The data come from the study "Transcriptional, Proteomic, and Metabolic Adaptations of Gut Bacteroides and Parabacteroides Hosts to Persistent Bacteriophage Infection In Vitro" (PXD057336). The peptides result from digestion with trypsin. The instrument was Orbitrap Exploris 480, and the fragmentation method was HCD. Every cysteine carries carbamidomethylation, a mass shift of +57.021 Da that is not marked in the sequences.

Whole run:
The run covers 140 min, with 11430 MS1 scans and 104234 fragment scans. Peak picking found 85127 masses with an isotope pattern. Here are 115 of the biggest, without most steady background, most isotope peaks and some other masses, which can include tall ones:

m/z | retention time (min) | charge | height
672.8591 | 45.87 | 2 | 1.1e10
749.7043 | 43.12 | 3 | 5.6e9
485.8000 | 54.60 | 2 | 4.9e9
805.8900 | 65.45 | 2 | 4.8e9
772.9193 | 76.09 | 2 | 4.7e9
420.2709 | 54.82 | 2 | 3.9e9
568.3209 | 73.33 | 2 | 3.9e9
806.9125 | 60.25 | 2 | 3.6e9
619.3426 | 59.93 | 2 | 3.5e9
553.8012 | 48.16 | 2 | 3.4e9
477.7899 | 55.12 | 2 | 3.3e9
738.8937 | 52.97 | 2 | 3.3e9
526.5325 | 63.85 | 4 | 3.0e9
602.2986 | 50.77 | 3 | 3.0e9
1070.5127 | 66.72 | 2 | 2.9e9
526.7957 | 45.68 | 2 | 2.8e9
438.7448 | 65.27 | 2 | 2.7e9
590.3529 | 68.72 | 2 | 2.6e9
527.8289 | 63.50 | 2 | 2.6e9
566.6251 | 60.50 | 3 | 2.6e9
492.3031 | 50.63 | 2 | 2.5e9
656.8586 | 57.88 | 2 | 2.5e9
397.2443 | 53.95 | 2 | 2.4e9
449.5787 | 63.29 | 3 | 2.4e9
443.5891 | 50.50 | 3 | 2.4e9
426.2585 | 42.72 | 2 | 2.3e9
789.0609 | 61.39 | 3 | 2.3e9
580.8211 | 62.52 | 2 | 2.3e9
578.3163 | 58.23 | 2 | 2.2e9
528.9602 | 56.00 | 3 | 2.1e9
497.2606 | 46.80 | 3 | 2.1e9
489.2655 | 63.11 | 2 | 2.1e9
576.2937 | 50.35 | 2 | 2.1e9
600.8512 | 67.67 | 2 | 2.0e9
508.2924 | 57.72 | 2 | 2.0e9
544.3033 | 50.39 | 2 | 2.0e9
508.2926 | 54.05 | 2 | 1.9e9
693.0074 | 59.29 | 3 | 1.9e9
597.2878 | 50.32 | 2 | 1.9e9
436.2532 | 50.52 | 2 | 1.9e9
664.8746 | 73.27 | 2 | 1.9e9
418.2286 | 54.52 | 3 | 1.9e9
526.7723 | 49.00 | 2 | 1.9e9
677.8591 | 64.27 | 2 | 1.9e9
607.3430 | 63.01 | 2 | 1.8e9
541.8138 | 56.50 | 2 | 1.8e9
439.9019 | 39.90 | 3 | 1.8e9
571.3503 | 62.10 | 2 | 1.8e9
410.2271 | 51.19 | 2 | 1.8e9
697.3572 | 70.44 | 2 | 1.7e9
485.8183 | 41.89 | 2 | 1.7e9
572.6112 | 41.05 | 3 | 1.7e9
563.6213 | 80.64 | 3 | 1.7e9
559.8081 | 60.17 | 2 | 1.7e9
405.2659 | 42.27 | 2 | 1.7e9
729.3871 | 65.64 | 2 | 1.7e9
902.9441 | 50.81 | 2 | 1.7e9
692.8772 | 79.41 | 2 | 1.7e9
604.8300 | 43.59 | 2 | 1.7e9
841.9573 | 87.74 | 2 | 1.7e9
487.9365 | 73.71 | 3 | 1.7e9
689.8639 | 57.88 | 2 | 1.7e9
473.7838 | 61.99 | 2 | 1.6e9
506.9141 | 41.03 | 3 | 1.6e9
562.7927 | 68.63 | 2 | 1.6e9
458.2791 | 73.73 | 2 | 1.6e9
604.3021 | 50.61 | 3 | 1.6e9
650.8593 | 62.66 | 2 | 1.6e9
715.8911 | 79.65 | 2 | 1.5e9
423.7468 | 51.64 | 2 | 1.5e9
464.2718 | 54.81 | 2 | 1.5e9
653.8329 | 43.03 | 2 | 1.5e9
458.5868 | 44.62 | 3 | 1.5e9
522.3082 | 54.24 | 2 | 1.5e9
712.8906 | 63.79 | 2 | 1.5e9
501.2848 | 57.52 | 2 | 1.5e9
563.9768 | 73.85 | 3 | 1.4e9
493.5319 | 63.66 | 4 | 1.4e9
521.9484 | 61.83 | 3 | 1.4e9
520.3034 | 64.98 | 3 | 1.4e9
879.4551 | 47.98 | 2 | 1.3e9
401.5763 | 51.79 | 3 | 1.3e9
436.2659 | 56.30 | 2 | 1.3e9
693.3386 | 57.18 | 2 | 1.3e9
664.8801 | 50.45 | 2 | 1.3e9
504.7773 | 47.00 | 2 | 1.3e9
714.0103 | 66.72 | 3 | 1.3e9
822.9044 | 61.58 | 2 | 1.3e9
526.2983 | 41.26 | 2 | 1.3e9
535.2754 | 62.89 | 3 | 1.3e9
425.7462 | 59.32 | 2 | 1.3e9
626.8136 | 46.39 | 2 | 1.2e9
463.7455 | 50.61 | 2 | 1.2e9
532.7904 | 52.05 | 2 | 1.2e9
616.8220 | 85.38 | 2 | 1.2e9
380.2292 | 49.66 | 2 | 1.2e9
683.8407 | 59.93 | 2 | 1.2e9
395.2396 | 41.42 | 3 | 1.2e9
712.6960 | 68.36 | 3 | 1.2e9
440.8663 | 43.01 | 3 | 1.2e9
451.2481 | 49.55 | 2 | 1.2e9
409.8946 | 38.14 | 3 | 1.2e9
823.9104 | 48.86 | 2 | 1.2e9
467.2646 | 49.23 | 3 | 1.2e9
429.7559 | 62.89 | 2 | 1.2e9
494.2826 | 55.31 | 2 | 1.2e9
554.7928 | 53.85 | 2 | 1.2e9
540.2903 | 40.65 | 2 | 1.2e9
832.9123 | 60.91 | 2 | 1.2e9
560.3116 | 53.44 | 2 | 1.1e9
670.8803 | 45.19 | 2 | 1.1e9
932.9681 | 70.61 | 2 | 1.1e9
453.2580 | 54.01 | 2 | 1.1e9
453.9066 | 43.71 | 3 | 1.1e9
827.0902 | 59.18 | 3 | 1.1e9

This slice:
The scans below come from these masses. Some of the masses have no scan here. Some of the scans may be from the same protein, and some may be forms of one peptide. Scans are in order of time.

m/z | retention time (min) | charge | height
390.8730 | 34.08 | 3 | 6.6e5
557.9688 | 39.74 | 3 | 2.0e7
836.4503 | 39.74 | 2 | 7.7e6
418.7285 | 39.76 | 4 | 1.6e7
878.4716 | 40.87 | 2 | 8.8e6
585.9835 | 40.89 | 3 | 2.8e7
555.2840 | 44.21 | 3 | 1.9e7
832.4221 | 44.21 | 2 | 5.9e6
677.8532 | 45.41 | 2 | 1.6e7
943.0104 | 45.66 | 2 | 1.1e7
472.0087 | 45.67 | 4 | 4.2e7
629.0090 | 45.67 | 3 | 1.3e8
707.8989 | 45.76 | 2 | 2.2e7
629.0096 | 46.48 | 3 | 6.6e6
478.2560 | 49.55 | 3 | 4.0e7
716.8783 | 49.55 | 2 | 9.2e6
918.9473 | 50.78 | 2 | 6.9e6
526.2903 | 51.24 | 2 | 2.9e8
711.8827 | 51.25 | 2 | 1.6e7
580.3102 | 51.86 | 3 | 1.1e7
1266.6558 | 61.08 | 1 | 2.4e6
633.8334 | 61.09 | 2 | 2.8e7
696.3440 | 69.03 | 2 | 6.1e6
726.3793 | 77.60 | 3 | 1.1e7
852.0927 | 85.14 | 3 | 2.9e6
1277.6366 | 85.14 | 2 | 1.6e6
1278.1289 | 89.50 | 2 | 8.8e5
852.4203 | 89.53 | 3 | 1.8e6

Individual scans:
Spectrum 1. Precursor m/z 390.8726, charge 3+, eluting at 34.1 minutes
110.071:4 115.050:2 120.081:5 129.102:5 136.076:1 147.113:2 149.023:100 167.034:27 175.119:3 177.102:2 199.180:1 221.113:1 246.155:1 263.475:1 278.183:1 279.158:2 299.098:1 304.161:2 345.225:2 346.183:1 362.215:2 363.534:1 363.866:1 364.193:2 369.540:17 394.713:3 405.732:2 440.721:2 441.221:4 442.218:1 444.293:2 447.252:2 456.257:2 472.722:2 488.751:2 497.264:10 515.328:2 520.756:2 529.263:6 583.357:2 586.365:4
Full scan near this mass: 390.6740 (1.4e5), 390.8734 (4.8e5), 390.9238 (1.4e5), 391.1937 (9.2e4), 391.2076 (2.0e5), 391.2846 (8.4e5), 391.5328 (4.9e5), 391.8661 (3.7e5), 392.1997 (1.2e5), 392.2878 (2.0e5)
Likeliest peptide: ILREAM[Oxidation]HER 0.90
Source protein: ATP synthase subunit b (atpF, A0A139LI99, Bacteroides intestinalis)
Explained peaks: Imm-H (110.071); y1 (175.119); a2 (199.180); y3 2+ (221.113); y2 (304.161); prec-CH4SO 3+ (369.540); y7-CH4SO 2+ (440.721); y3 (441.221); y7 2+ (472.722); y8-CH4SO 2+ (497.264); y8 2+ (529.263); b5 (583.357)
Looks chimeric with: GGM[Oxidation]TSHAAVVAR (3+, m/z 391.53): b2 (115.050); y2 (246.155); y3 (345.225); y4 (444.293); y5 (515.328); y6 (586.365)

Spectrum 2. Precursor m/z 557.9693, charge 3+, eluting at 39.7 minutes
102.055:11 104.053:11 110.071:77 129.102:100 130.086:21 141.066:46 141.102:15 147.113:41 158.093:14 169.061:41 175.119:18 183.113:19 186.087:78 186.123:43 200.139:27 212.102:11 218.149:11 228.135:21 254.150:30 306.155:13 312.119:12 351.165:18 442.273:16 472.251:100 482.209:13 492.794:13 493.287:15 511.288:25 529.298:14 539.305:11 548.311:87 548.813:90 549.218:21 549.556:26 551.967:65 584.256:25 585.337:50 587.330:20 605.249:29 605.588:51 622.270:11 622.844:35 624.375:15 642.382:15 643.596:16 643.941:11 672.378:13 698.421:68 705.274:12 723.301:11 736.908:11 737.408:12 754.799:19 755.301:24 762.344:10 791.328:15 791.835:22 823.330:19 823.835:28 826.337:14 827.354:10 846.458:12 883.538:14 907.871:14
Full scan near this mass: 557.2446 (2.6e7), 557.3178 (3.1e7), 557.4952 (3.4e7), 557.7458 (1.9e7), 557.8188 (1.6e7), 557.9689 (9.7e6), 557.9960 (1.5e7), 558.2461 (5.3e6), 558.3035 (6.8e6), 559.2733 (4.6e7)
Likeliest peptide: QAEVAAQKELDDVKK 0.90
Source protein: ATP synthase subunit b (atpF, A0A139LI99, Bacteroides intestinalis)
Explained peaks: Imm-E (102.055); y1-H2O (129.102); y1-NH3 (130.086); y1 (147.113); b3-NH3 (312.119); prec-H2O 3+ (551.967); y10 2+ (587.330); y11 2+ (622.844); y12 2+ (672.378); y13 2+ (736.908); y13 2+ iso1 (737.408); y7 (846.458)
Looks chimeric with: ETGKLIPAER (2+, m/z 557.32): y1 (175.119); y4 (472.251); b5 (529.298); y5 (585.337); b6 (642.382); y6 (698.421); y8 (883.538)

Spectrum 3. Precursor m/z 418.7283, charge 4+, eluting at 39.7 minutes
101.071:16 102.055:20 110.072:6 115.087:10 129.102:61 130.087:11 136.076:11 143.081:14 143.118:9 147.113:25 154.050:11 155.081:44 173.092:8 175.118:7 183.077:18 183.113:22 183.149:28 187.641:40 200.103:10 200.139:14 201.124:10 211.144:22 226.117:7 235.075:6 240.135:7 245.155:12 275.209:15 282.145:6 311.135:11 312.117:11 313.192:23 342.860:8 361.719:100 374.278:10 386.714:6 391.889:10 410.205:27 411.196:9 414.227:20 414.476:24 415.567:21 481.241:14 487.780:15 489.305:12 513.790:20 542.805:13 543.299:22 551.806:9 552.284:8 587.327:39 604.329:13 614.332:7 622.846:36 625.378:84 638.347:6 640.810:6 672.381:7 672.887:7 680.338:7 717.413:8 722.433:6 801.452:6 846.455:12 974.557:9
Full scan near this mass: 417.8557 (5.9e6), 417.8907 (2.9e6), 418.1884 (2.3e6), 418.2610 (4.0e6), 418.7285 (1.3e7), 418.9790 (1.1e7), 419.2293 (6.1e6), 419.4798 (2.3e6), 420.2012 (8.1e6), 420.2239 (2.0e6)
The same neutral mass as scan 2, at another charge and at about the same time. Shared peaks include scan 2's y1, y7, y10 2+, y11 2+ and y12 2+.
Likeliest peptide: QAEVAAQKELDDVKK 0.99
Source protein: ATP synthase subunit b (atpF, A0A139LI99, Bacteroides intestinalis)
Explained peaks: a1 (101.071); Imm-E (102.055); internal AA-CO (115.087); y1-H2O (129.102); y1-NH3 (130.087); internal AA (143.081); y1 (147.113); b2-NH3 (183.077); y3 2+ (187.641); b2 (200.103); y4 2+ (245.155); y2 (275.209); b3-H2O (311.135); b3-NH3 (312.117); y3 (374.278); y14 4+ (386.714); y10 3+ (391.889); b4-H2O (410.205); prec-H2O 4+ (414.227); prec-NH3 4+ (414.476); y11 3+ (415.567); b5-H2O (481.241); y8 2+ (487.780); y4 (489.305); y9-H2O 2+ (542.805); y9-NH3 2+ (543.299); y9 2+ (551.806); b6-H2O (552.284); y10 2+ (587.327); y5 (604.329); y11-NH3 2+ (614.332); y11 2+ (622.846); b12-H2O 2+ (640.810); y12 2+ (672.381); y12 2+ iso1 (672.887); b7-H2O (680.338); y6 (717.413); y7 (846.455); y8 (974.557)

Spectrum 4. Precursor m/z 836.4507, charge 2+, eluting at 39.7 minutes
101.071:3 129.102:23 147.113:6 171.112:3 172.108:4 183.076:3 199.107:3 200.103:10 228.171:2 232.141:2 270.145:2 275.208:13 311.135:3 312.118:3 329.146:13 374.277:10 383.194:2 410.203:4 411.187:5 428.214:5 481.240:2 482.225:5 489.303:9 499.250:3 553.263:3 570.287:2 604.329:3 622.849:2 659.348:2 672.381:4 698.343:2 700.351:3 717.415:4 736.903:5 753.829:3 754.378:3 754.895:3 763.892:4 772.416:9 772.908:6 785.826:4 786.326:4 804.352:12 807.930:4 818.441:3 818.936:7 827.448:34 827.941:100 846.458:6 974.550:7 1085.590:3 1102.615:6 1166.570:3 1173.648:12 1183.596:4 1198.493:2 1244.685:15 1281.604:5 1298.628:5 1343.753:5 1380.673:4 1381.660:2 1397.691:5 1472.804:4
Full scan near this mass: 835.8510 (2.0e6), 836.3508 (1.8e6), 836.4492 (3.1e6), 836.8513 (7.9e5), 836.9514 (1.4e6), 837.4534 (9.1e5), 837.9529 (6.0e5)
Same neutral mass as scan 2, at another charge and at about the same time. Recurring here: that scan's y1, y7, y11 2+, y12 2+ and y13 2+.
Likeliest peptide: QAEVAAQKELDDVKK 0.99
Source protein: ATP synthase subunit b (atpF, A0A139LI99, Bacteroides intestinalis)
Explained peaks: a1 (101.071); y1-H2O (129.102); y1 (147.113); internal VA (171.112); a2 (172.108); b2-NH3 (183.076); b2 (200.103); internal VK (228.171); y2 (275.208); b3-H2O (311.135); b3-NH3 (312.118); b3 (329.146); y3 (374.277); b4-H2O (410.203); b4-NH3 (411.187); b4 (428.214); b5-H2O (481.240); b5-NH3 (482.225); y4 (489.303); b5 (499.250); b6-NH3 (553.263); b6 (570.287); y5 (604.329); y11 2+ (622.849); y12 2+ (672.381); b7 (698.343); y6 (717.415); y13 2+ (736.903); y14 2+ (772.416); prec-H2O 2+ (827.448); prec-NH3 2+ (827.941); y7 (846.458); y8 (974.550); y9-NH3 (1085.590); y9 (1102.615); b11-NH3 (1166.570); y10 (1173.648); b11 (1183.596); y11 (1244.685); b12-NH3 (1281.604); b12 (1298.628); y12 (1343.753); b13-NH3 (1380.673); b13 (1397.691); y13 (1472.804)

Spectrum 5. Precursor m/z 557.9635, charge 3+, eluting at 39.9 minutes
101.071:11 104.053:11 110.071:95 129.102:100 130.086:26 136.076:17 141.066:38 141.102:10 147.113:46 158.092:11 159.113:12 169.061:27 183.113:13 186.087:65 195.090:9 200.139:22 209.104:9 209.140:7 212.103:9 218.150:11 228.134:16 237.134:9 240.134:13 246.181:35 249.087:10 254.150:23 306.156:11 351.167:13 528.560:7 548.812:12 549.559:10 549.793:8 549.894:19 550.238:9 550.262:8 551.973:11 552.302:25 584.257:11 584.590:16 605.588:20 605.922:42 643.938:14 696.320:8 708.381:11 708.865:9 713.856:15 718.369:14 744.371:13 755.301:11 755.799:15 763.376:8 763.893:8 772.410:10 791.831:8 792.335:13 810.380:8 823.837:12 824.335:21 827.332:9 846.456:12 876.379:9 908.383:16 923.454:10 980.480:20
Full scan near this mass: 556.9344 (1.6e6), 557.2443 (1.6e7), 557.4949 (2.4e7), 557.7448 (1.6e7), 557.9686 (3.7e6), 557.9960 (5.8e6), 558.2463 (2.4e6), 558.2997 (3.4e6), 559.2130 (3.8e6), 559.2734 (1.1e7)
Likeliest peptide: KQAEVAAQKELDDVK 0.90
Source protein: ATP synthase subunit b (atpF, A0A139LI99, Bacteroides intestinalis)
Explained peaks: Imm-Q (101.071); y1-H2O (129.102); y1-NH3 (130.086); y1 (147.113); b2-NH3 (240.134); y2 (246.181); y6-NH3 2+ (351.167); y10-H2O 2+ (549.793); prec-H2O 3+ (551.973); prec-NH3 3+ (552.302); y13 2+ (708.381); b13 2+ (713.856); y6 (718.369); y14-NH3 2+ (763.893); y14 2+ (772.410); y7 (846.456)

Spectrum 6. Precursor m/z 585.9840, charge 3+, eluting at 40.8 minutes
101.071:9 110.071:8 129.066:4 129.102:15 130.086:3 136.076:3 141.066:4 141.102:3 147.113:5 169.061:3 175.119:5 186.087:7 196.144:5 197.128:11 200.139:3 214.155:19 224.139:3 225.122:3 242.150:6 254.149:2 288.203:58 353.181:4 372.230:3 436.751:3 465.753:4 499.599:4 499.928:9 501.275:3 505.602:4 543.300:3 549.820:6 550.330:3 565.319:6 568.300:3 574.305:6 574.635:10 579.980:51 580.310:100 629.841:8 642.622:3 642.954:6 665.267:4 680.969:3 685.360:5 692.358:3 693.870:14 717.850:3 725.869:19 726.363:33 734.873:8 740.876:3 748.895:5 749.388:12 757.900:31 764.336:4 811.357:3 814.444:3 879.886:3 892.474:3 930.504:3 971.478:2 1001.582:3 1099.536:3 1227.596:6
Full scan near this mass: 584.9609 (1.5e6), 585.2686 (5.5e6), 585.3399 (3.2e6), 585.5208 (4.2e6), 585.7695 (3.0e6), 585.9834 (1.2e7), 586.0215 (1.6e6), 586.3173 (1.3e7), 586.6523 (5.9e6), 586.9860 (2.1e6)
Likeliest peptide: QIQQEKEEAIRDIR 0.99
Source protein: ATP synthase subunit b (atpF, A0A139LI99, Bacteroides intestinalis)
Explained peaks: a1 (101.071); y1 (175.119); a2 (214.155); b2-H2O (224.139); b2-NH3 (225.122); b2 (242.150); y2 (288.203); b3-NH3 (353.181); y6 2+ (372.230); y7 2+ (436.751); y8 2+ (501.275); y12 3+ (505.602); y13 3+ (543.300); y9 2+ (565.319); prec-H2O 3+ (579.980); prec-NH3 3+ (580.310); y10 2+ (629.841); y11-NH3 2+ (685.360); y11 2+ (693.870); b12-H2O 2+ (725.869); b12-NH3 2+ (726.363); b12 2+ (734.873); y12-H2O 2+ (748.895); y12-NH3 2+ (749.388); y12 2+ (757.900); y13 2+ (814.444)

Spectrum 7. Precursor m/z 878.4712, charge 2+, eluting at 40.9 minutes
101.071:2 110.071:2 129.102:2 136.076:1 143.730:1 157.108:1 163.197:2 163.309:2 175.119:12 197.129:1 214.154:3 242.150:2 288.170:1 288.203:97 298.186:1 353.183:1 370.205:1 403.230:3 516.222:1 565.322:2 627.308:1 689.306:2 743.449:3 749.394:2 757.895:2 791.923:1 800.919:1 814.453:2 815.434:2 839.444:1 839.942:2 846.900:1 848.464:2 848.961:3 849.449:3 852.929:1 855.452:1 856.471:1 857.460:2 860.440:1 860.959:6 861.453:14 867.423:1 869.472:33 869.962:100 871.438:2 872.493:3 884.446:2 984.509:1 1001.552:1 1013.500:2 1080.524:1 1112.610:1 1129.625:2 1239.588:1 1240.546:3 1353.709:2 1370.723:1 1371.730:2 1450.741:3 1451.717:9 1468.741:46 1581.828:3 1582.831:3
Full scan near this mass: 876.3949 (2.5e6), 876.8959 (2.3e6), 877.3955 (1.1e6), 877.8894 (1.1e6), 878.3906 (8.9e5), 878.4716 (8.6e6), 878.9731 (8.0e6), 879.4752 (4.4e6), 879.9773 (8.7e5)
The same neutral mass as scan 6, at another charge and at about the same time. The peaks in common include that scan's b2, y1, y2, y9 2+, y12 2+ and y13 2+.
Likeliest peptide: QIQQEKEEAIRDIR 0.98
Source protein: ATP synthase subunit b (atpF, A0A139LI99, Bacteroides intestinalis)
Explained peaks: a1 (101.071); y1-H2O (157.108); y1 (175.119); a2 (214.154); b2 (242.150); y2 (288.203); b3-NH3 (353.183); b3 (370.205); y3 (403.230); y9 2+ (565.322); b5 (627.308); y6 (743.449); y12-NH3 2+ (749.394); y12 2+ (757.895); y13 2+ (814.453); y7-NH3 (855.452); b7-NH3 (867.423); prec-H2O 2+ (869.472); prec-NH3 2+ (869.962); y7 (872.493); b7 (884.446); y8-NH3 (984.509); y8 (1001.552); b8 (1013.500); y9-NH3 (1112.610); y9 (1129.625); b11 (1353.709); b12-H2O (1450.741); b12-NH3 (1451.717); b12 (1468.741); b13 (1581.828); b13 iso1 (1582.831)

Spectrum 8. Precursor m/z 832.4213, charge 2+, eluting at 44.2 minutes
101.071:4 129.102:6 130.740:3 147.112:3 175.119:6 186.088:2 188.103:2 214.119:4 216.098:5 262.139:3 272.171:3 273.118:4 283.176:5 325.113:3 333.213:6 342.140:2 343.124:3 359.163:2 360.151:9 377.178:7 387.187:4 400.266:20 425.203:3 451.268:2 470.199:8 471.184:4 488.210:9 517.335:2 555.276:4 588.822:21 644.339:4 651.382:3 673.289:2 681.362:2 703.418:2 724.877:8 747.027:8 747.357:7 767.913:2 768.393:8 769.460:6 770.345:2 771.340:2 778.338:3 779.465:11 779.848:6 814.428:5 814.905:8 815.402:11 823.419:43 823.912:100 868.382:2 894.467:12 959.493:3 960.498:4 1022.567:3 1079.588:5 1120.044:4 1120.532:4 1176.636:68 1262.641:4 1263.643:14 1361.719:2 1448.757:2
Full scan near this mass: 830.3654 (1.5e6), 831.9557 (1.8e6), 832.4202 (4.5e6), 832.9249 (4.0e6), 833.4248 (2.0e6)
Likeliest peptide: QSSGQPGKDGASLYIR 0.99
Source protein: TonB-dependent receptor (DWX27_06675, A0AAQ0RTM9, Bacteroides intestinalis)
Explained peaks: a1 (101.071); y1 (175.119); internal GQ (186.088); a2 (188.103); b2 (216.098); internal SGQ (273.118); internal PGK (283.176); b4-H2O (342.140); b4-NH3 (343.124); b4 (360.151); b8-NH3 2+ (377.178); y3 (451.268); b5-H2O (470.199); b5-NH3 (471.184); b5 (488.210); y11 2+ (588.822); y12-NH3 2+ (644.339); y5 (651.382); y13 2+ (681.362); y14 2+ (724.877); y15 2+ (768.393); prec-H2O 2+ (823.419); prec-NH3 2+ (823.912); b9-NH3 (868.382); y8 (894.467); y9 (1022.567); y10 (1079.588); y11 (1176.636); y13 (1361.719); y14 (1448.757)

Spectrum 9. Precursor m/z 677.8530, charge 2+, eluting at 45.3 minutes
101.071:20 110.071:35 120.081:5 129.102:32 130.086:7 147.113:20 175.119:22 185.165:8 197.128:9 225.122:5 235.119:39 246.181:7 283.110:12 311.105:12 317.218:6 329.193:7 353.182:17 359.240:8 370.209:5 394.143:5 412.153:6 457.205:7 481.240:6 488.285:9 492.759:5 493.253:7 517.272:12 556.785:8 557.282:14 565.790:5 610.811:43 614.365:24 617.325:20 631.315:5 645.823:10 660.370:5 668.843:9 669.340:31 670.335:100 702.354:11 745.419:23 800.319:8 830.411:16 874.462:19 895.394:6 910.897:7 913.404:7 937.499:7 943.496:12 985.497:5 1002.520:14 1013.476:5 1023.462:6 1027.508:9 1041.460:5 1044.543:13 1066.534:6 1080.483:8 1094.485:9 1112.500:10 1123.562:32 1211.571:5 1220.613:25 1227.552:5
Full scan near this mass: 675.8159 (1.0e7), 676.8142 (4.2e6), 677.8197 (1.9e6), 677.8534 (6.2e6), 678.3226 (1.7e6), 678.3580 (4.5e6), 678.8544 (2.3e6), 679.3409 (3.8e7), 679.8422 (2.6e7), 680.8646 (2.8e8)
Likeliest peptide: [Gln->pyro-Glu]-QIQQEKEEAIR 0.99
Source protein: ATP synthase subunit b (atpF, A0A139LI99, Bacteroides intestinalis)
Explained peaks: Imm-Q (101.071); y1 (175.119); a2 (197.128); b2 (225.122); b3 (353.182); y3 (359.240); internal IQQ (370.209); b4 (481.240); y4 (488.285); y8-H2O 2+ (492.759); y8-NH3 2+ (493.253); y9-H2O 2+ (556.785); y9-NH3 2+ (557.282); y9 2+ (565.790); y5 (617.325); prec-H2O 2+ (668.843); prec-NH3 2+ (669.340); y6 (745.419); y7 (874.462); y8-NH3 (985.497); y8 (1002.520)

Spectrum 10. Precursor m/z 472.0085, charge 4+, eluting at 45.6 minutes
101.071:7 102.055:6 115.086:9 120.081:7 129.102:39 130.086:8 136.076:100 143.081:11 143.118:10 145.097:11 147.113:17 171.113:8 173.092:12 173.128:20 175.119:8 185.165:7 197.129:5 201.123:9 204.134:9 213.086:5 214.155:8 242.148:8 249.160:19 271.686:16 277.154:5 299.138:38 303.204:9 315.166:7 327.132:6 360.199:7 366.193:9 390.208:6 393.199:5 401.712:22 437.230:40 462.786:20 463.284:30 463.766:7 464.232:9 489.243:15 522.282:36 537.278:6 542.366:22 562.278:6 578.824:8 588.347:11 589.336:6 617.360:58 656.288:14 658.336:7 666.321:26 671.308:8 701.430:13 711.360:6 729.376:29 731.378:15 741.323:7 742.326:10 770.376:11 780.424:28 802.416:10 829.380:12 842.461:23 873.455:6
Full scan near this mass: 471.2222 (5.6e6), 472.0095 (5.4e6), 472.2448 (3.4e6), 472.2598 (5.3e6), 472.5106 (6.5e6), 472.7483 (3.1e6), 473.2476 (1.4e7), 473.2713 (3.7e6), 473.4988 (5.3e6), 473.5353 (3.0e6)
Likeliest peptide: LKAESEALVAAANKEQGR 0.99
Source protein: ATP synthase subunit b (atpF, A0A139LI99, Bacteroides intestinalis)
Explained peaks: Imm-Q (101.071); Imm-E (102.055); y1 (175.119); internal VAA (242.148); y3 (360.199); y6 2+ (366.193); y7-NH3 2+ (393.199); y7 2+ (401.712); y8 2+ (437.230); y9-NH3 2+ (464.232); y4 (489.243); y10 2+ (522.282); y11 2+ (578.824); b6 (658.336); b7-H2O (711.360); b7 (729.376); y6 (731.378); y7 (802.416); b8 (842.461); y8 (873.455)

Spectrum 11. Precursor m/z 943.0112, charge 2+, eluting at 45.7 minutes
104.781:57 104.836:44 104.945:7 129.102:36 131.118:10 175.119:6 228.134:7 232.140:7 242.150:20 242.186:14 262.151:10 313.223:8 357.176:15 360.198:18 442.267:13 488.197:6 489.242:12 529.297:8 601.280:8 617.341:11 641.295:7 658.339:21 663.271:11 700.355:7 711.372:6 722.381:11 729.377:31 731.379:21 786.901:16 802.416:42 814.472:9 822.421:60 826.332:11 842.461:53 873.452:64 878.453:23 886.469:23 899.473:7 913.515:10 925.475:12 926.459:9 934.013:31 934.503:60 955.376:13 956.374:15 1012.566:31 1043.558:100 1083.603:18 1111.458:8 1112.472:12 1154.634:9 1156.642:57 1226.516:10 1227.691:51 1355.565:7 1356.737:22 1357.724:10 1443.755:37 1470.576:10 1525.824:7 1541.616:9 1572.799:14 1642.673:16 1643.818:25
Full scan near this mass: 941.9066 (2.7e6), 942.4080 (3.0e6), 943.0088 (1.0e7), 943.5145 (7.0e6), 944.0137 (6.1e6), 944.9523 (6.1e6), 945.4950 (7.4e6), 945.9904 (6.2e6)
Same neutral mass as scan 10, at another charge and at about the same time. The peaks in common include that scan's b7, b8, y1, y3, y4, y6, y7 and y8.
Likeliest peptide: LKAESEALVAAANKEQGR 0.99
Source protein: ATP synthase subunit b (atpF, A0A139LI99, Bacteroides intestinalis)
Explained peaks: y1 (175.119); y2 (232.140); b2 (242.186); b3 (313.223); y3 (360.198); b4 (442.267); y4 (489.242); b5 (529.297); y5 (617.341); b6 (658.339); b7-H2O (711.372); y14 2+ (722.381); b7 (729.377); y6 (731.379); y15 2+ (786.901); y7 (802.416); y16 2+ (822.421); b8 (842.461); y8 (873.452); y17 2+ (886.469); prec-H2O 2+ (934.013); prec-NH3 2+ (934.503); b10 (1012.566); y10 (1043.558); b11 (1083.603); b12 (1154.634); y11 (1156.642); y12 (1227.691); y14 (1443.755); b15 (1525.824); y15 (1572.799)
Looks chimeric with: LQTADENGVEYGDNDSR (2+, m/z 941.91): b2 (242.150); y2 (262.151); y6 (663.271); y7 (826.332); y8 (955.376); y10 (1111.458)

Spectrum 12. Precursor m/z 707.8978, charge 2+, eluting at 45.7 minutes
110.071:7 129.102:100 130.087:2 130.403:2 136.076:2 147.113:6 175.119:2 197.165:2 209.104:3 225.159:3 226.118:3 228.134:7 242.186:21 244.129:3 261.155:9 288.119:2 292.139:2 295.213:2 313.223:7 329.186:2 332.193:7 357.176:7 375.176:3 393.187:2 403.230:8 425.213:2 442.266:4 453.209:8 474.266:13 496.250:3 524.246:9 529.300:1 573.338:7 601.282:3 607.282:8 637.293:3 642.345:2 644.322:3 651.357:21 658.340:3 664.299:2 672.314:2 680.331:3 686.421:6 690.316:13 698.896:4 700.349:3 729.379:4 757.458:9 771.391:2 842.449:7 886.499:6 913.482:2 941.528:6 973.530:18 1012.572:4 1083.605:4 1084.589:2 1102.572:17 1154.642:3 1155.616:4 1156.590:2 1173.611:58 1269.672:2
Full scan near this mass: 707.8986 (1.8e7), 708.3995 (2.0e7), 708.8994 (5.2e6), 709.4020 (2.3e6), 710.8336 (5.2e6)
Compared with scan 10, the neutral mass is about 470.22 Da lighter. The peaks in common include scan 10's b6 and b7. Shifted by that mass: that scan's y6 to 261.155 (y2 here), y7 to 332.193 (y3 here), y8 to 403.230 (y4 here).
Likeliest peptide: LKAESEALVAAANK 0.99
Source protein: ATP synthase subunit b (atpF, A0A139LI99, Bacteroides intestinalis)
Explained peaks: y1-H2O (129.102); y1-NH3 (130.087); y1 (147.113); b2-NH3 (225.159); b2 (242.186); y2-NH3 (244.129); y2 (261.155); internal AES (288.119); b3-H2O (295.213); b3 (313.223); y3 (332.193); y4 (403.230); b4 (442.266); y5 (474.266); b5 (529.300); y6 (573.338); y13 2+ (651.357); b6 (658.340); y7 (686.421); prec-H2O 2+ (698.896); b7 (729.379); y8 (757.458); y9 (886.499); b9 (941.528); y10 (973.530); b10 (1012.572); b11 (1083.605); y11 (1102.572); b12 (1154.642); y12-NH3 (1156.590); y12 (1173.611)

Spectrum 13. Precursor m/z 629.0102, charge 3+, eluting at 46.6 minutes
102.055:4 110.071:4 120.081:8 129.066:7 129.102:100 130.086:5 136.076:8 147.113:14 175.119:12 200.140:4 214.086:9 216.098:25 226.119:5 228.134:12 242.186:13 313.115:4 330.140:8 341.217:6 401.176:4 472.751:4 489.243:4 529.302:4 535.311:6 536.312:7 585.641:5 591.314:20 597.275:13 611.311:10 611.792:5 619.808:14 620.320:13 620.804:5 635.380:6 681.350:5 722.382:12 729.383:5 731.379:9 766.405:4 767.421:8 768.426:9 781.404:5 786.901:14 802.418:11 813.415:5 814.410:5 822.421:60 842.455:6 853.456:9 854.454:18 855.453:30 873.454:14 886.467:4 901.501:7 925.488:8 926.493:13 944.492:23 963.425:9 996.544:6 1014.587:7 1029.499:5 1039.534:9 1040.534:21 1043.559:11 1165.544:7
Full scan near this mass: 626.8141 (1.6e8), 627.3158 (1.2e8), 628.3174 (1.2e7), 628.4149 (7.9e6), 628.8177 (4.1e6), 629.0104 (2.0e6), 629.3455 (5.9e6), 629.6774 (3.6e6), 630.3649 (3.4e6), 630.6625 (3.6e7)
Same neutral mass as scan 11, at another charge. Recurring here: that scan's y6, y7, y8, y10, y14 2+, y15 2+, y16 2+ and y17 2+.
Likeliest peptide: LKAESEALVAAANKEQGR 0.99
Source protein: ATP synthase subunit b (atpF, A0A139LI99, Bacteroides intestinalis)
Explained peaks: Imm-E (102.055); y1 (175.119); b2 (242.186); y9 2+ (472.751); y4 (489.243); b5 (529.302); y17 3+ (591.314); y14 2+ (722.382); b7 (729.383); y6 (731.379); y15 2+ (786.901); y7 (802.418); y16-H2O 2+ (813.415); y16 2+ (822.421); b8 (842.455); y8 (873.454); y17 2+ (886.467); y9 (944.492); y10 (1043.559)

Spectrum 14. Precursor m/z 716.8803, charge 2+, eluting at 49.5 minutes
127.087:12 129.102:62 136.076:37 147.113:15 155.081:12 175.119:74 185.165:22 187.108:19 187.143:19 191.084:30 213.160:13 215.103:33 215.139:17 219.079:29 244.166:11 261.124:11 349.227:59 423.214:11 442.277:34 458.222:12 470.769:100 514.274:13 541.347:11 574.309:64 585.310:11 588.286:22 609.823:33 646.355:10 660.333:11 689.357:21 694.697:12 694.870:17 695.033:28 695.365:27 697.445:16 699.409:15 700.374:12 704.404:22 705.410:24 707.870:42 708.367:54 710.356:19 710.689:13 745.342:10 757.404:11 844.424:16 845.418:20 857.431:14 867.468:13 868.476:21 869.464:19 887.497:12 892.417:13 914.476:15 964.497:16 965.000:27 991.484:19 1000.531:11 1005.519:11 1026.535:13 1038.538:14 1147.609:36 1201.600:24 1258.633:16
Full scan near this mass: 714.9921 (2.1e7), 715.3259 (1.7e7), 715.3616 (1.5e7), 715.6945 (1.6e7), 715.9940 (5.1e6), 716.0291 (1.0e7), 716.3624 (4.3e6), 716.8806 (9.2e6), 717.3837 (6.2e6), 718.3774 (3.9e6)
Likeliest peptide: ITYDQDRVPIGR 0.99
Source protein: TonB-dependent receptor (DWX27_06675, A0AAQ0RTM9, Bacteroides intestinalis)
Explained peaks: Imm-Y (136.076); y1 (175.119); a2 (187.143); b2 (215.139); y6 2+ (349.227); y4 (442.277); y8 2+ (470.769); y5 (541.347); y10 2+ (609.823); y11 2+ (660.333); y6 (697.445); prec-H2O 2+ (707.870); prec-NH3 2+ (708.367); b7 (892.417); b8 (991.484); y9-NH3 (1038.538); b11 (1258.633)

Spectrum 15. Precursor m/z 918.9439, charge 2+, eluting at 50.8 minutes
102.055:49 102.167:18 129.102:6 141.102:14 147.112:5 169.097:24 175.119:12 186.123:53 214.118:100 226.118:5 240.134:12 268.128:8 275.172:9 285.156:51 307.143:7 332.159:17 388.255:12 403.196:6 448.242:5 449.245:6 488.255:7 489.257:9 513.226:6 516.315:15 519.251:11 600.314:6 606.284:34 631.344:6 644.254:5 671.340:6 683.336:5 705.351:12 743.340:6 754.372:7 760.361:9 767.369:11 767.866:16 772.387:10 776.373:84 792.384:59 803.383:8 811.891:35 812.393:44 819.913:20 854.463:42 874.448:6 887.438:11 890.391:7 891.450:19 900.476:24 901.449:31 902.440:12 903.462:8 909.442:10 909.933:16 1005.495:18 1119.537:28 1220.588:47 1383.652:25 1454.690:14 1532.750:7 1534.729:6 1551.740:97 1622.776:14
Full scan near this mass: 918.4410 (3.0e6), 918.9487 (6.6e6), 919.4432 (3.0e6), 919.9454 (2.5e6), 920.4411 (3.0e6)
Likeliest peptide: NVAPAYTNNVSVSGGTER with an M+1 precursor 0.99
Source protein: TonB-dependent receptor (DWX27_06675, A0AAQ0RTM9, Bacteroides intestinalis)
Explained peaks: Imm-E (102.055); internal AP-CO (141.102); internal AP (169.097); y1 (175.119); a2 (186.123); b2 (214.118); internal APA (240.134); b3-NH3 (268.128); b3 (285.156); internal PAY (332.159); internal APAY (403.196); y5 (519.251); y6 (606.284); y7 (705.351); y15-H2O 2+ (767.369); y15-NH3 2+ (767.866); y15 2+ (776.373); y8 (792.384); y16-NH3 2+ (803.383); y16 2+ (811.891); y16 2+ iso1 (812.393); y9 (891.450); prec-H2O 2+ (909.442); prec-NH3 2+ (909.933); y10 (1005.495); y11 (1119.537); y12 (1220.588); y13 (1383.652); y14 (1454.690); y15 (1551.740); y16 (1622.776)

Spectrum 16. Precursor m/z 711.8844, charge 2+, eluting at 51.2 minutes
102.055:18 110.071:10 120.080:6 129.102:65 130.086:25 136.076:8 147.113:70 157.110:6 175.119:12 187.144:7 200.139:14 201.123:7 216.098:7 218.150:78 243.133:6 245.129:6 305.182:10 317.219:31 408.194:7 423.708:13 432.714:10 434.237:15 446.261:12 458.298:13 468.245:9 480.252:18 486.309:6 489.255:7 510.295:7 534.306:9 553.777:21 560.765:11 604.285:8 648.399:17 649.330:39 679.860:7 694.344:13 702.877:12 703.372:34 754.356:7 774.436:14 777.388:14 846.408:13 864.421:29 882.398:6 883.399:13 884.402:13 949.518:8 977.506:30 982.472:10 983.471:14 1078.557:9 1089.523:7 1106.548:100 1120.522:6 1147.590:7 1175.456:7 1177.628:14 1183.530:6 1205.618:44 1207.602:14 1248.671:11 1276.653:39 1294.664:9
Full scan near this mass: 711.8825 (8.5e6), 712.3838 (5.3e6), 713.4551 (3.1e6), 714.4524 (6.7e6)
Likeliest peptide: RTYIDQSLEVAK 0.99
Source protein: ATP synthase subunit b (atpF, A0A139LI99, Bacteroides intestinalis)
Explained peaks: Imm-E (102.055); y1-H2O (129.102); y1-NH3 (130.086); Imm-Y (136.076); y1 (147.113); y2-H2O (200.139); y2-NH3 (201.123); internal QS (216.098); y2 (218.150); internal LE (243.133); y3 (317.219); b7-H2O 2+ (423.708); b7 2+ (432.714); y4 (446.261); b8-H2O 2+ (480.252); b8 2+ (489.255); b4 (534.306); b9 2+ (553.777); b5 (649.330); prec-H2O 2+ (702.877); prec-NH3 2+ (703.372); y7 (774.436); b6 (777.388); b7-H2O (846.408); b7 (864.421); b8 (977.506); a9 (1078.557); b9-NH3 (1089.523); b9 (1106.548); y10-H2O (1147.590); a10 (1177.628); b10 (1205.618); b11 (1276.653)

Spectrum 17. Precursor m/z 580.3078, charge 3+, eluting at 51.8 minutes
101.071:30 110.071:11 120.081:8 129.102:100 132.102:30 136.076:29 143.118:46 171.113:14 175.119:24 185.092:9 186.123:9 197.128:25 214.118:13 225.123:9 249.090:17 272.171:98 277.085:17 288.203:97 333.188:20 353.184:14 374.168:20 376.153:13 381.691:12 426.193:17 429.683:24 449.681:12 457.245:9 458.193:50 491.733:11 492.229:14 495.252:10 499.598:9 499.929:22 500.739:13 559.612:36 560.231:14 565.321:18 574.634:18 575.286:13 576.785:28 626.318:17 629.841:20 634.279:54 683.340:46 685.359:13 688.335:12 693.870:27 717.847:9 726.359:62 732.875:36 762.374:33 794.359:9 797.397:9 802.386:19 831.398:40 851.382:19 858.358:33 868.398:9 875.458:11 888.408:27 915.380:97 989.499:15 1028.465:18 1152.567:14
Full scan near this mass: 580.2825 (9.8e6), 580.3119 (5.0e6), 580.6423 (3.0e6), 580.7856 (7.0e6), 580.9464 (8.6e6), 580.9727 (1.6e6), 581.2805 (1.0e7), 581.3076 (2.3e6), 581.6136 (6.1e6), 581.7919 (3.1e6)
Compared with scan 7, the neutral mass is about 17.03 Da lighter. Recurring here: scan 7's y1, y2 and y9 2+. Shifted by that mass: scan 7's b2 to 225.123, b3 to 353.184.
Likeliest peptide: [Gln->pyro-Glu]-QIQQEKEEAIRDIR 0.90
Source protein: ATP synthase subunit b (atpF, A0A139LI99, Bacteroides intestinalis)
Explained peaks: Imm-Q (101.071); y1 (175.119); a2 (197.128); b2 (225.123); y2 (288.203); b3 (353.184); y9 2+ (565.321); prec-NH3 3+ (574.634); y10 2+ (629.841); y11-NH3 2+ (685.359); y11 2+ (693.870); b12-NH3 2+ (717.847); b12 2+ (726.359)
Looks chimeric with: M[Oxidation]EVNVYNIKGEDTGR (3+, m/z 580.95): b2 (277.085); y3 (333.188); b3 (376.153); y6 (634.279); y7 (762.374); y8 (875.458); y9 (989.499); y10 (1152.567)

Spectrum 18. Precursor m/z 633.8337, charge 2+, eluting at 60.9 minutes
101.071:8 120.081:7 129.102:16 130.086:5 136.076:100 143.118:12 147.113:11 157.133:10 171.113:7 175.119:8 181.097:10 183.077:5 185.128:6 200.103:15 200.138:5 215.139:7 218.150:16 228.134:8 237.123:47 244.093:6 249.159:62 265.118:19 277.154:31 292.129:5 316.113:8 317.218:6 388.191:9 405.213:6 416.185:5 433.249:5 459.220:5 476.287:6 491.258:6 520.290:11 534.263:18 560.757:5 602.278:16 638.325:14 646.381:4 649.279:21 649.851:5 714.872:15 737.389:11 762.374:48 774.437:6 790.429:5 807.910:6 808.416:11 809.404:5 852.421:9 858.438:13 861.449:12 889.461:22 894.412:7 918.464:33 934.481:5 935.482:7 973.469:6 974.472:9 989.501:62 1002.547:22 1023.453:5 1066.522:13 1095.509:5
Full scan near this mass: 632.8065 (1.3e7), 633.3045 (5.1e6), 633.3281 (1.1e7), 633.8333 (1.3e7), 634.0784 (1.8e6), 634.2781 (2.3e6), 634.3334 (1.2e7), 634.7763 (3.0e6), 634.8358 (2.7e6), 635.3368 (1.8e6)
Compared with scan 16, the neutral mass is about 156.10 Da lighter. Shared peaks include scan 16's y1, y2, y3 and y7.
Likeliest peptide: TYIDQSLEVAK 0.99
Source protein: ATP synthase subunit b (atpF, A0A139LI99, Bacteroides intestinalis)
Explained peaks: Imm-Q (101.071); y1-H2O (129.102); y1-NH3 (130.086); Imm-Y (136.076); y1 (147.113); y2-H2O (200.138); y2 (218.150); a2 (237.123); b2 (265.118); y3 (317.218); y6 (646.381); y7 (774.437); y8 (889.461); y9 (1002.547)
Looks chimeric with: YLAGVLDSNASR (2+, m/z 633.33): y1 (175.119); b2 (277.154); b4 (405.213); y5 (534.263); y7 (762.374); y9 (918.464); y10 (989.501)

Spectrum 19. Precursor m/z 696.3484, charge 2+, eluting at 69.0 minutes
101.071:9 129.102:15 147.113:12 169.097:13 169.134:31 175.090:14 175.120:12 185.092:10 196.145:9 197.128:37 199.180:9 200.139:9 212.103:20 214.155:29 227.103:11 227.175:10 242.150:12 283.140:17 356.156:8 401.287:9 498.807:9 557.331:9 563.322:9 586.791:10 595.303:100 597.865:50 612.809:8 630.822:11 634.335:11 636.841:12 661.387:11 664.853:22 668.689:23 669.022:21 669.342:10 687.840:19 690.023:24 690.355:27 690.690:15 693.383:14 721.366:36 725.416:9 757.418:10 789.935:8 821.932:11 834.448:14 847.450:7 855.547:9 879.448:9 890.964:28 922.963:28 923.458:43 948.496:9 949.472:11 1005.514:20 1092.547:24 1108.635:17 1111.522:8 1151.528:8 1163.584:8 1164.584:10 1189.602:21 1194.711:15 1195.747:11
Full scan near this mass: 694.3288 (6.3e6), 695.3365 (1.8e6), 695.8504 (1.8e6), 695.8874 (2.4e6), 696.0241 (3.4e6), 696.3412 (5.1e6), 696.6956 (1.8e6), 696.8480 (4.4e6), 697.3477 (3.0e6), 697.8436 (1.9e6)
Likeliest peptide: MAPSGNLSSMLAGR 0.90
Source protein: TonB-dependent receptor (DWX27_06675, A0AAQ0RTM9, Bacteroides intestinalis)
Explained peaks: a2 (175.090); y1 (175.120); internal LAG (242.150); internal PSGN (356.156); y12-NH3 2+ (586.791); y12 2+ (595.303); y13 2+ (630.822); y6 (634.335); y7 (721.366); y8 (834.448); y9 (948.496); y10 (1005.514); y11 (1092.547); y12 (1189.602)

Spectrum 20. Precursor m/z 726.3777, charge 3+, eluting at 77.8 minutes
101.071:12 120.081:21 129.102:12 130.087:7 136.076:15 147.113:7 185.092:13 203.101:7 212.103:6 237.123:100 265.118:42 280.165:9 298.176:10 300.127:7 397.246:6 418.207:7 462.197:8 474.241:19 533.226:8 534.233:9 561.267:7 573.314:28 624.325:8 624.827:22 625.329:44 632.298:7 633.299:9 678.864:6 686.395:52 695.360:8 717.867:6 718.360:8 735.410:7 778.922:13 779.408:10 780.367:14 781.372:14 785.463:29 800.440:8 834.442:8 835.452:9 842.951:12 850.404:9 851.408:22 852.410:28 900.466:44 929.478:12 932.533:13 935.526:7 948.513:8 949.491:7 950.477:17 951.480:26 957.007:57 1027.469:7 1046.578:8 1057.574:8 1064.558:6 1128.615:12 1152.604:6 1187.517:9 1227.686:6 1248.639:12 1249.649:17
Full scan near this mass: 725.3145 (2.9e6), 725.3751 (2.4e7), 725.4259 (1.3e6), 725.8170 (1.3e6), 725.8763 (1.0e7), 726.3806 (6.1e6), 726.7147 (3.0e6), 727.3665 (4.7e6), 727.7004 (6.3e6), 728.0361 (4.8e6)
Relative to scan 18, the neutral mass is about 910.46 Da heavier. Recurring here: that scan's b2. Moved by the same mass: that scan's y1 to 1057.574 (y9 here), y2 to 1128.615 (y10 here), y3 to 1227.686 (y11 here).
Likeliest peptide: TYIDQSLEVAKEANAQLQR 0.98
Source protein: ATP synthase subunit b (atpF, A0A139LI99, Bacteroides intestinalis)
Explained peaks: Imm-Q (101.071); Imm-Y (136.076); a2 (237.123); b2 (265.118); b11 2+ (624.827); y12 2+ (678.864); y13 2+ (735.410); y14 2+ (778.922); y7 (800.440); y15-NH3 2+ (834.442); y15 2+ (842.951); y16 2+ (900.466); y8 (929.478); y17 2+ (957.007); y9 (1057.574); y10 (1128.615); y11 (1227.686); b11 (1248.639); b11 iso1 (1249.649)
Looks chimeric with: NGQTAFVNSNTNFVLVNQGR (3+, m/z 727.37): b3 (300.127); y4 (474.241); y5 (573.314); y6 (686.395); y7 (785.463); y8 (932.533); y9 (1046.578)

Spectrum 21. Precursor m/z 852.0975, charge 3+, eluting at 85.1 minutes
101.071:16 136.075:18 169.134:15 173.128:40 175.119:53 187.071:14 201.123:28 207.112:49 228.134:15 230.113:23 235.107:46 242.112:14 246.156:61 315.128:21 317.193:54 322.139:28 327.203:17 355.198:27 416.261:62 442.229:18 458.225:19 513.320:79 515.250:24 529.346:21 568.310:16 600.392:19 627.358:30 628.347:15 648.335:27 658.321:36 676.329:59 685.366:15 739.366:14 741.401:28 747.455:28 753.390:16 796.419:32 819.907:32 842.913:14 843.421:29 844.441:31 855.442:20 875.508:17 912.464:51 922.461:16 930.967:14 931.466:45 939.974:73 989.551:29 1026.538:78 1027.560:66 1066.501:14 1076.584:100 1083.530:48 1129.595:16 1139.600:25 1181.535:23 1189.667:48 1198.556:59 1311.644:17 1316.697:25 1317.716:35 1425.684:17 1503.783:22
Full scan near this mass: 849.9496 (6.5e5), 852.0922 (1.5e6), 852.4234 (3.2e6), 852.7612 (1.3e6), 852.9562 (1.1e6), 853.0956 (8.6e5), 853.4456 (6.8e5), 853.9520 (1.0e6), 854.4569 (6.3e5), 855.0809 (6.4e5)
Likeliest peptide: AYSPSGLPVGSLNLDGNGNNNPVAAR 0.90
Source protein: TonB-dependent receptor (DWX27_06675, A0AAQ0RTM9, Bacteroides intestinalis)
Explained peaks: Imm-Y (136.075); y1 (175.119); a2 (207.112); internal LN (228.134); b2 (235.107); internal PSG (242.112); y2 (246.156); y3 (317.193); b3 (322.139); internal PSGL (355.198); y4 (416.261); internal PVGSLN (568.310); y6 (627.358); a7 (648.335); b7-H2O (658.321); b7 (676.329); y7 (741.401); y8 (855.442); y9 (912.464); y19-H2O 2+ (930.967); y19-NH3 2+ (931.466); y19 2+ (939.974); y11-NH3 (1066.501); y11 (1083.530); b12 (1129.595); y12-NH3 (1181.535); y12 (1198.556); y13 (1311.644); y14 (1425.684)
Looks chimeric with: TVGEQLSNQFAIGLAR (2+, m/z 852.46): b2 (201.123); y5 (529.346); y7 (747.455); y8 (875.508); y9 (989.551); y10 (1076.584); y11 (1189.667); y14 (1503.783)

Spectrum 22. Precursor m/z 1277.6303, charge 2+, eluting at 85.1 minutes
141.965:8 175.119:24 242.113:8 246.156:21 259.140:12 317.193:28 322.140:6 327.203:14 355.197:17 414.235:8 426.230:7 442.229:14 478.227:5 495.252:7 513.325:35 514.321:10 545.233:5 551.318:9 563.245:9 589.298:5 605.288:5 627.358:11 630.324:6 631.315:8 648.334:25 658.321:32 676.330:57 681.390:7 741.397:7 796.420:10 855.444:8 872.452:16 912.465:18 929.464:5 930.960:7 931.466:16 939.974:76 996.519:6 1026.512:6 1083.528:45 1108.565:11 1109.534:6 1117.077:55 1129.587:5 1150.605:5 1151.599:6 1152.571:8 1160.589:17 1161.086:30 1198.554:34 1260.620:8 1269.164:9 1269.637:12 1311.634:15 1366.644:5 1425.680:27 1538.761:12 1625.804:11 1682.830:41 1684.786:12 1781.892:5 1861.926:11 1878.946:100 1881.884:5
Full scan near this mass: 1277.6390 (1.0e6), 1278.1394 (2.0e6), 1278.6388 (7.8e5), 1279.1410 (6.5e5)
The same neutral mass as scan 21, at another charge and at about the same time. Shared peaks include scan 21's y7, y8, y9, y11, y12, y13, y14 and y19 2+.
Likeliest peptide: AYSPSGLPVGSLNLDGNGNNNPVAAR 0.99
Source protein: TonB-dependent receptor (DWX27_06675, A0AAQ0RTM9, Bacteroides intestinalis)
Explained peaks: y1 (175.119); internal PSG (242.113); y2 (246.156); y3 (317.193); b3 (322.140); internal PSGL (355.197); b6-H2O (545.233); internal PSGLPV (551.318); b6 (563.245); y6 (627.358); a7 (648.334); b7-H2O (658.321); b7 (676.330); y7 (741.397); y8 (855.444); b9 (872.452); y9 (912.465); b10 (929.464); y19-H2O 2+ (930.960); y19-NH3 2+ (931.466); y19 2+ (939.974); y20 2+ (996.519); y10 (1026.512); y11 (1083.528); y23-NH3 2+ (1108.565); y23 2+ (1117.077); b12 (1129.587); y24 2+ (1160.589); y24 2+ iso1 (1161.086); y12 (1198.554); y13 (1311.634); y14 (1425.680); y15 (1538.761); y16 (1625.804); y17 (1682.830); y18 (1781.892); y19-NH3 (1861.926); y19 (1878.946)

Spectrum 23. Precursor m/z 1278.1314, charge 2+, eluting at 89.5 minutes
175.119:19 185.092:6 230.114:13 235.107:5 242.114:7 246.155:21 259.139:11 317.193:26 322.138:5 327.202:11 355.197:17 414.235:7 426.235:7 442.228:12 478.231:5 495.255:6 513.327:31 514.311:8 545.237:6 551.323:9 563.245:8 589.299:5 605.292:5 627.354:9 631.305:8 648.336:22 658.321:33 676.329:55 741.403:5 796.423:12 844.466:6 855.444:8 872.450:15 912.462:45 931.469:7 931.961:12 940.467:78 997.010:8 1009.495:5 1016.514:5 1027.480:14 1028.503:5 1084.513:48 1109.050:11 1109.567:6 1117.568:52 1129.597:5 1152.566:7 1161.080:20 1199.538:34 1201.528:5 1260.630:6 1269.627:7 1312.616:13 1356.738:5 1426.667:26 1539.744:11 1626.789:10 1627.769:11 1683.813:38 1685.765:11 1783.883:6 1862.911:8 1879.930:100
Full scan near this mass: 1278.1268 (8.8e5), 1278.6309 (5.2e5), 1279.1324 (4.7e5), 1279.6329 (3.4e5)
Relative to scan 21, this peptide measures about 0.98 Da heavier. Recurring here: that scan's b12, y1, y2, y3, y6, y7, y8 and y9. Shifted by that mass, divided by the ion's charge: that scan's y11 to 1084.513, y12 to 1199.538, y13 to 1312.616, y14 to 1426.667, y19 2+ to 940.467.
Likeliest peptide: AYSPSGLPVGSLNLDGN[Deamidated]GNNNPVAAR 0.99
Source protein: TonB-dependent receptor (DWX27_06675, A0AAQ0RTM9, Bacteroides intestinalis)
Explained peaks: y1 (175.119); internal SP (185.092); b2 (235.107); internal PSG (242.114); y2 (246.155); y3 (317.193); b3 (322.138); internal PSGL (355.197); b6-H2O (545.237); b6 (563.245); y6 (627.354); a7 (648.336); b7-H2O (658.321); b7 (676.329); y7 (741.403); y8 (855.444); b9 (872.450); y9 (912.462); y19-H2O 2+ (931.469); y19-NH3 2+ (931.961); y19 2+ (940.467); y20 2+ (997.010); b11 (1016.514); y10 (1027.480); y11 (1084.513); y23-NH3 2+ (1109.050); y23 2+ (1117.568); b12 (1129.597); y24-NH3 2+ (1152.566); y24 2+ (1161.080); y12 (1199.538); prec-NH3 2+ (1269.627); y13 (1312.616); b14 (1356.738); y14 (1426.667); y15 (1539.744); y16 (1626.789); y17 (1683.813); y19-NH3 (1862.911); y19 (1879.930)

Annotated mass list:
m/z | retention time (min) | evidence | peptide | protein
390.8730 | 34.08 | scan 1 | ILREAM[Oxidation]HER | atpF
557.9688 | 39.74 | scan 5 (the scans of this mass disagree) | KQAEVAAQKELDDVK | atpF
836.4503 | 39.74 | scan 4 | QAEVAAQKELDDVKK | atpF
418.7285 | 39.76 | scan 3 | QAEVAAQKELDDVKK | atpF
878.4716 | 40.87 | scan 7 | QIQQEKEEAIRDIR | atpF
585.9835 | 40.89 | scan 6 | QIQQEKEEAIRDIR | atpF
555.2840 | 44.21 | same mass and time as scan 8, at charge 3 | QSSGQPGKDGASLYIR | TonB-dependent receptor (A0AAQ0RTM9)
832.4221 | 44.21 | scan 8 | QSSGQPGKDGASLYIR | TonB-dependent receptor (A0AAQ0RTM9)
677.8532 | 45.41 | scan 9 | [Gln->pyro-Glu]-QIQQEKEEAIR | atpF
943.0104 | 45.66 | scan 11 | LKAESEALVAAANKEQGR | atpF
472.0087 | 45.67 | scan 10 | LKAESEALVAAANKEQGR | atpF
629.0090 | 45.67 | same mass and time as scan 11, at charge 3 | LKAESEALVAAANKEQGR | atpF
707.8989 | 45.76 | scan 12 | LKAESEALVAAANK | atpF
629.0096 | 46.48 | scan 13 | LKAESEALVAAANKEQGR | atpF
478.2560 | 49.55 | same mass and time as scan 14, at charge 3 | ITYDQDRVPIGR | TonB-dependent receptor (A0AAQ0RTM9)
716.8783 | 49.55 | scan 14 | ITYDQDRVPIGR | TonB-dependent receptor (A0AAQ0RTM9)
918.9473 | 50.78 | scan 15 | NVAPAYTNNVSVSGGTER with an M+1 precursor | TonB-dependent receptor (A0AAQ0RTM9)
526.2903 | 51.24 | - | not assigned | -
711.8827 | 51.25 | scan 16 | RTYIDQSLEVAK | atpF
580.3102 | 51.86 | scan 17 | [Gln->pyro-Glu]-QIQQEKEEAIRDIR | atpF
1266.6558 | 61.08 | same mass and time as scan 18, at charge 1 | TYIDQSLEVAK | atpF
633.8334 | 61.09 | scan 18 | TYIDQSLEVAK | atpF
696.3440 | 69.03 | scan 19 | MAPSGNLSSMLAGR | TonB-dependent receptor (A0AAQ0RTM9)
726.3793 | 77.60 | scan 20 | TYIDQSLEVAKEANAQLQR | atpF
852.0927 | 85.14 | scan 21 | AYSPSGLPVGSLNLDGNGNNNPVAAR | TonB-dependent receptor (A0AAQ0RTM9)
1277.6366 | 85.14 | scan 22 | AYSPSGLPVGSLNLDGNGNNNPVAAR | TonB-dependent receptor (A0AAQ0RTM9)
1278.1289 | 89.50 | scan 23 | AYSPSGLPVGSLNLDGN[Deamidated]GNNNPVAAR | TonB-dependent receptor (A0AAQ0RTM9)
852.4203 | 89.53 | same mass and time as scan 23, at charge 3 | AYSPSGLPVGSLNLDGN[Deamidated]GNNNPVAAR | TonB-dependent receptor (A0AAQ0RTM9)

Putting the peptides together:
- Scans 1, 2, 3, 4, 5, 6, 7, 9, 10, 11, 12, 13, 16, 17, 18 and 20: 10 peptides of ATP synthase subunit b (atpF, A0A139LI99, Bacteroides intestinalis). These scans cover residues 41-87 and 96-125 of its 168 residues.
- Scans 8, 14, 15, 19, 21, 22 and 23: 5 peptides of TonB-dependent receptor (DWX27_06675, A0AAQ0RTM9, Bacteroides intestinalis). These scans cover residues 132-145, 153-168, 308-325, 404-429 and 855-866 of its 1036 residues.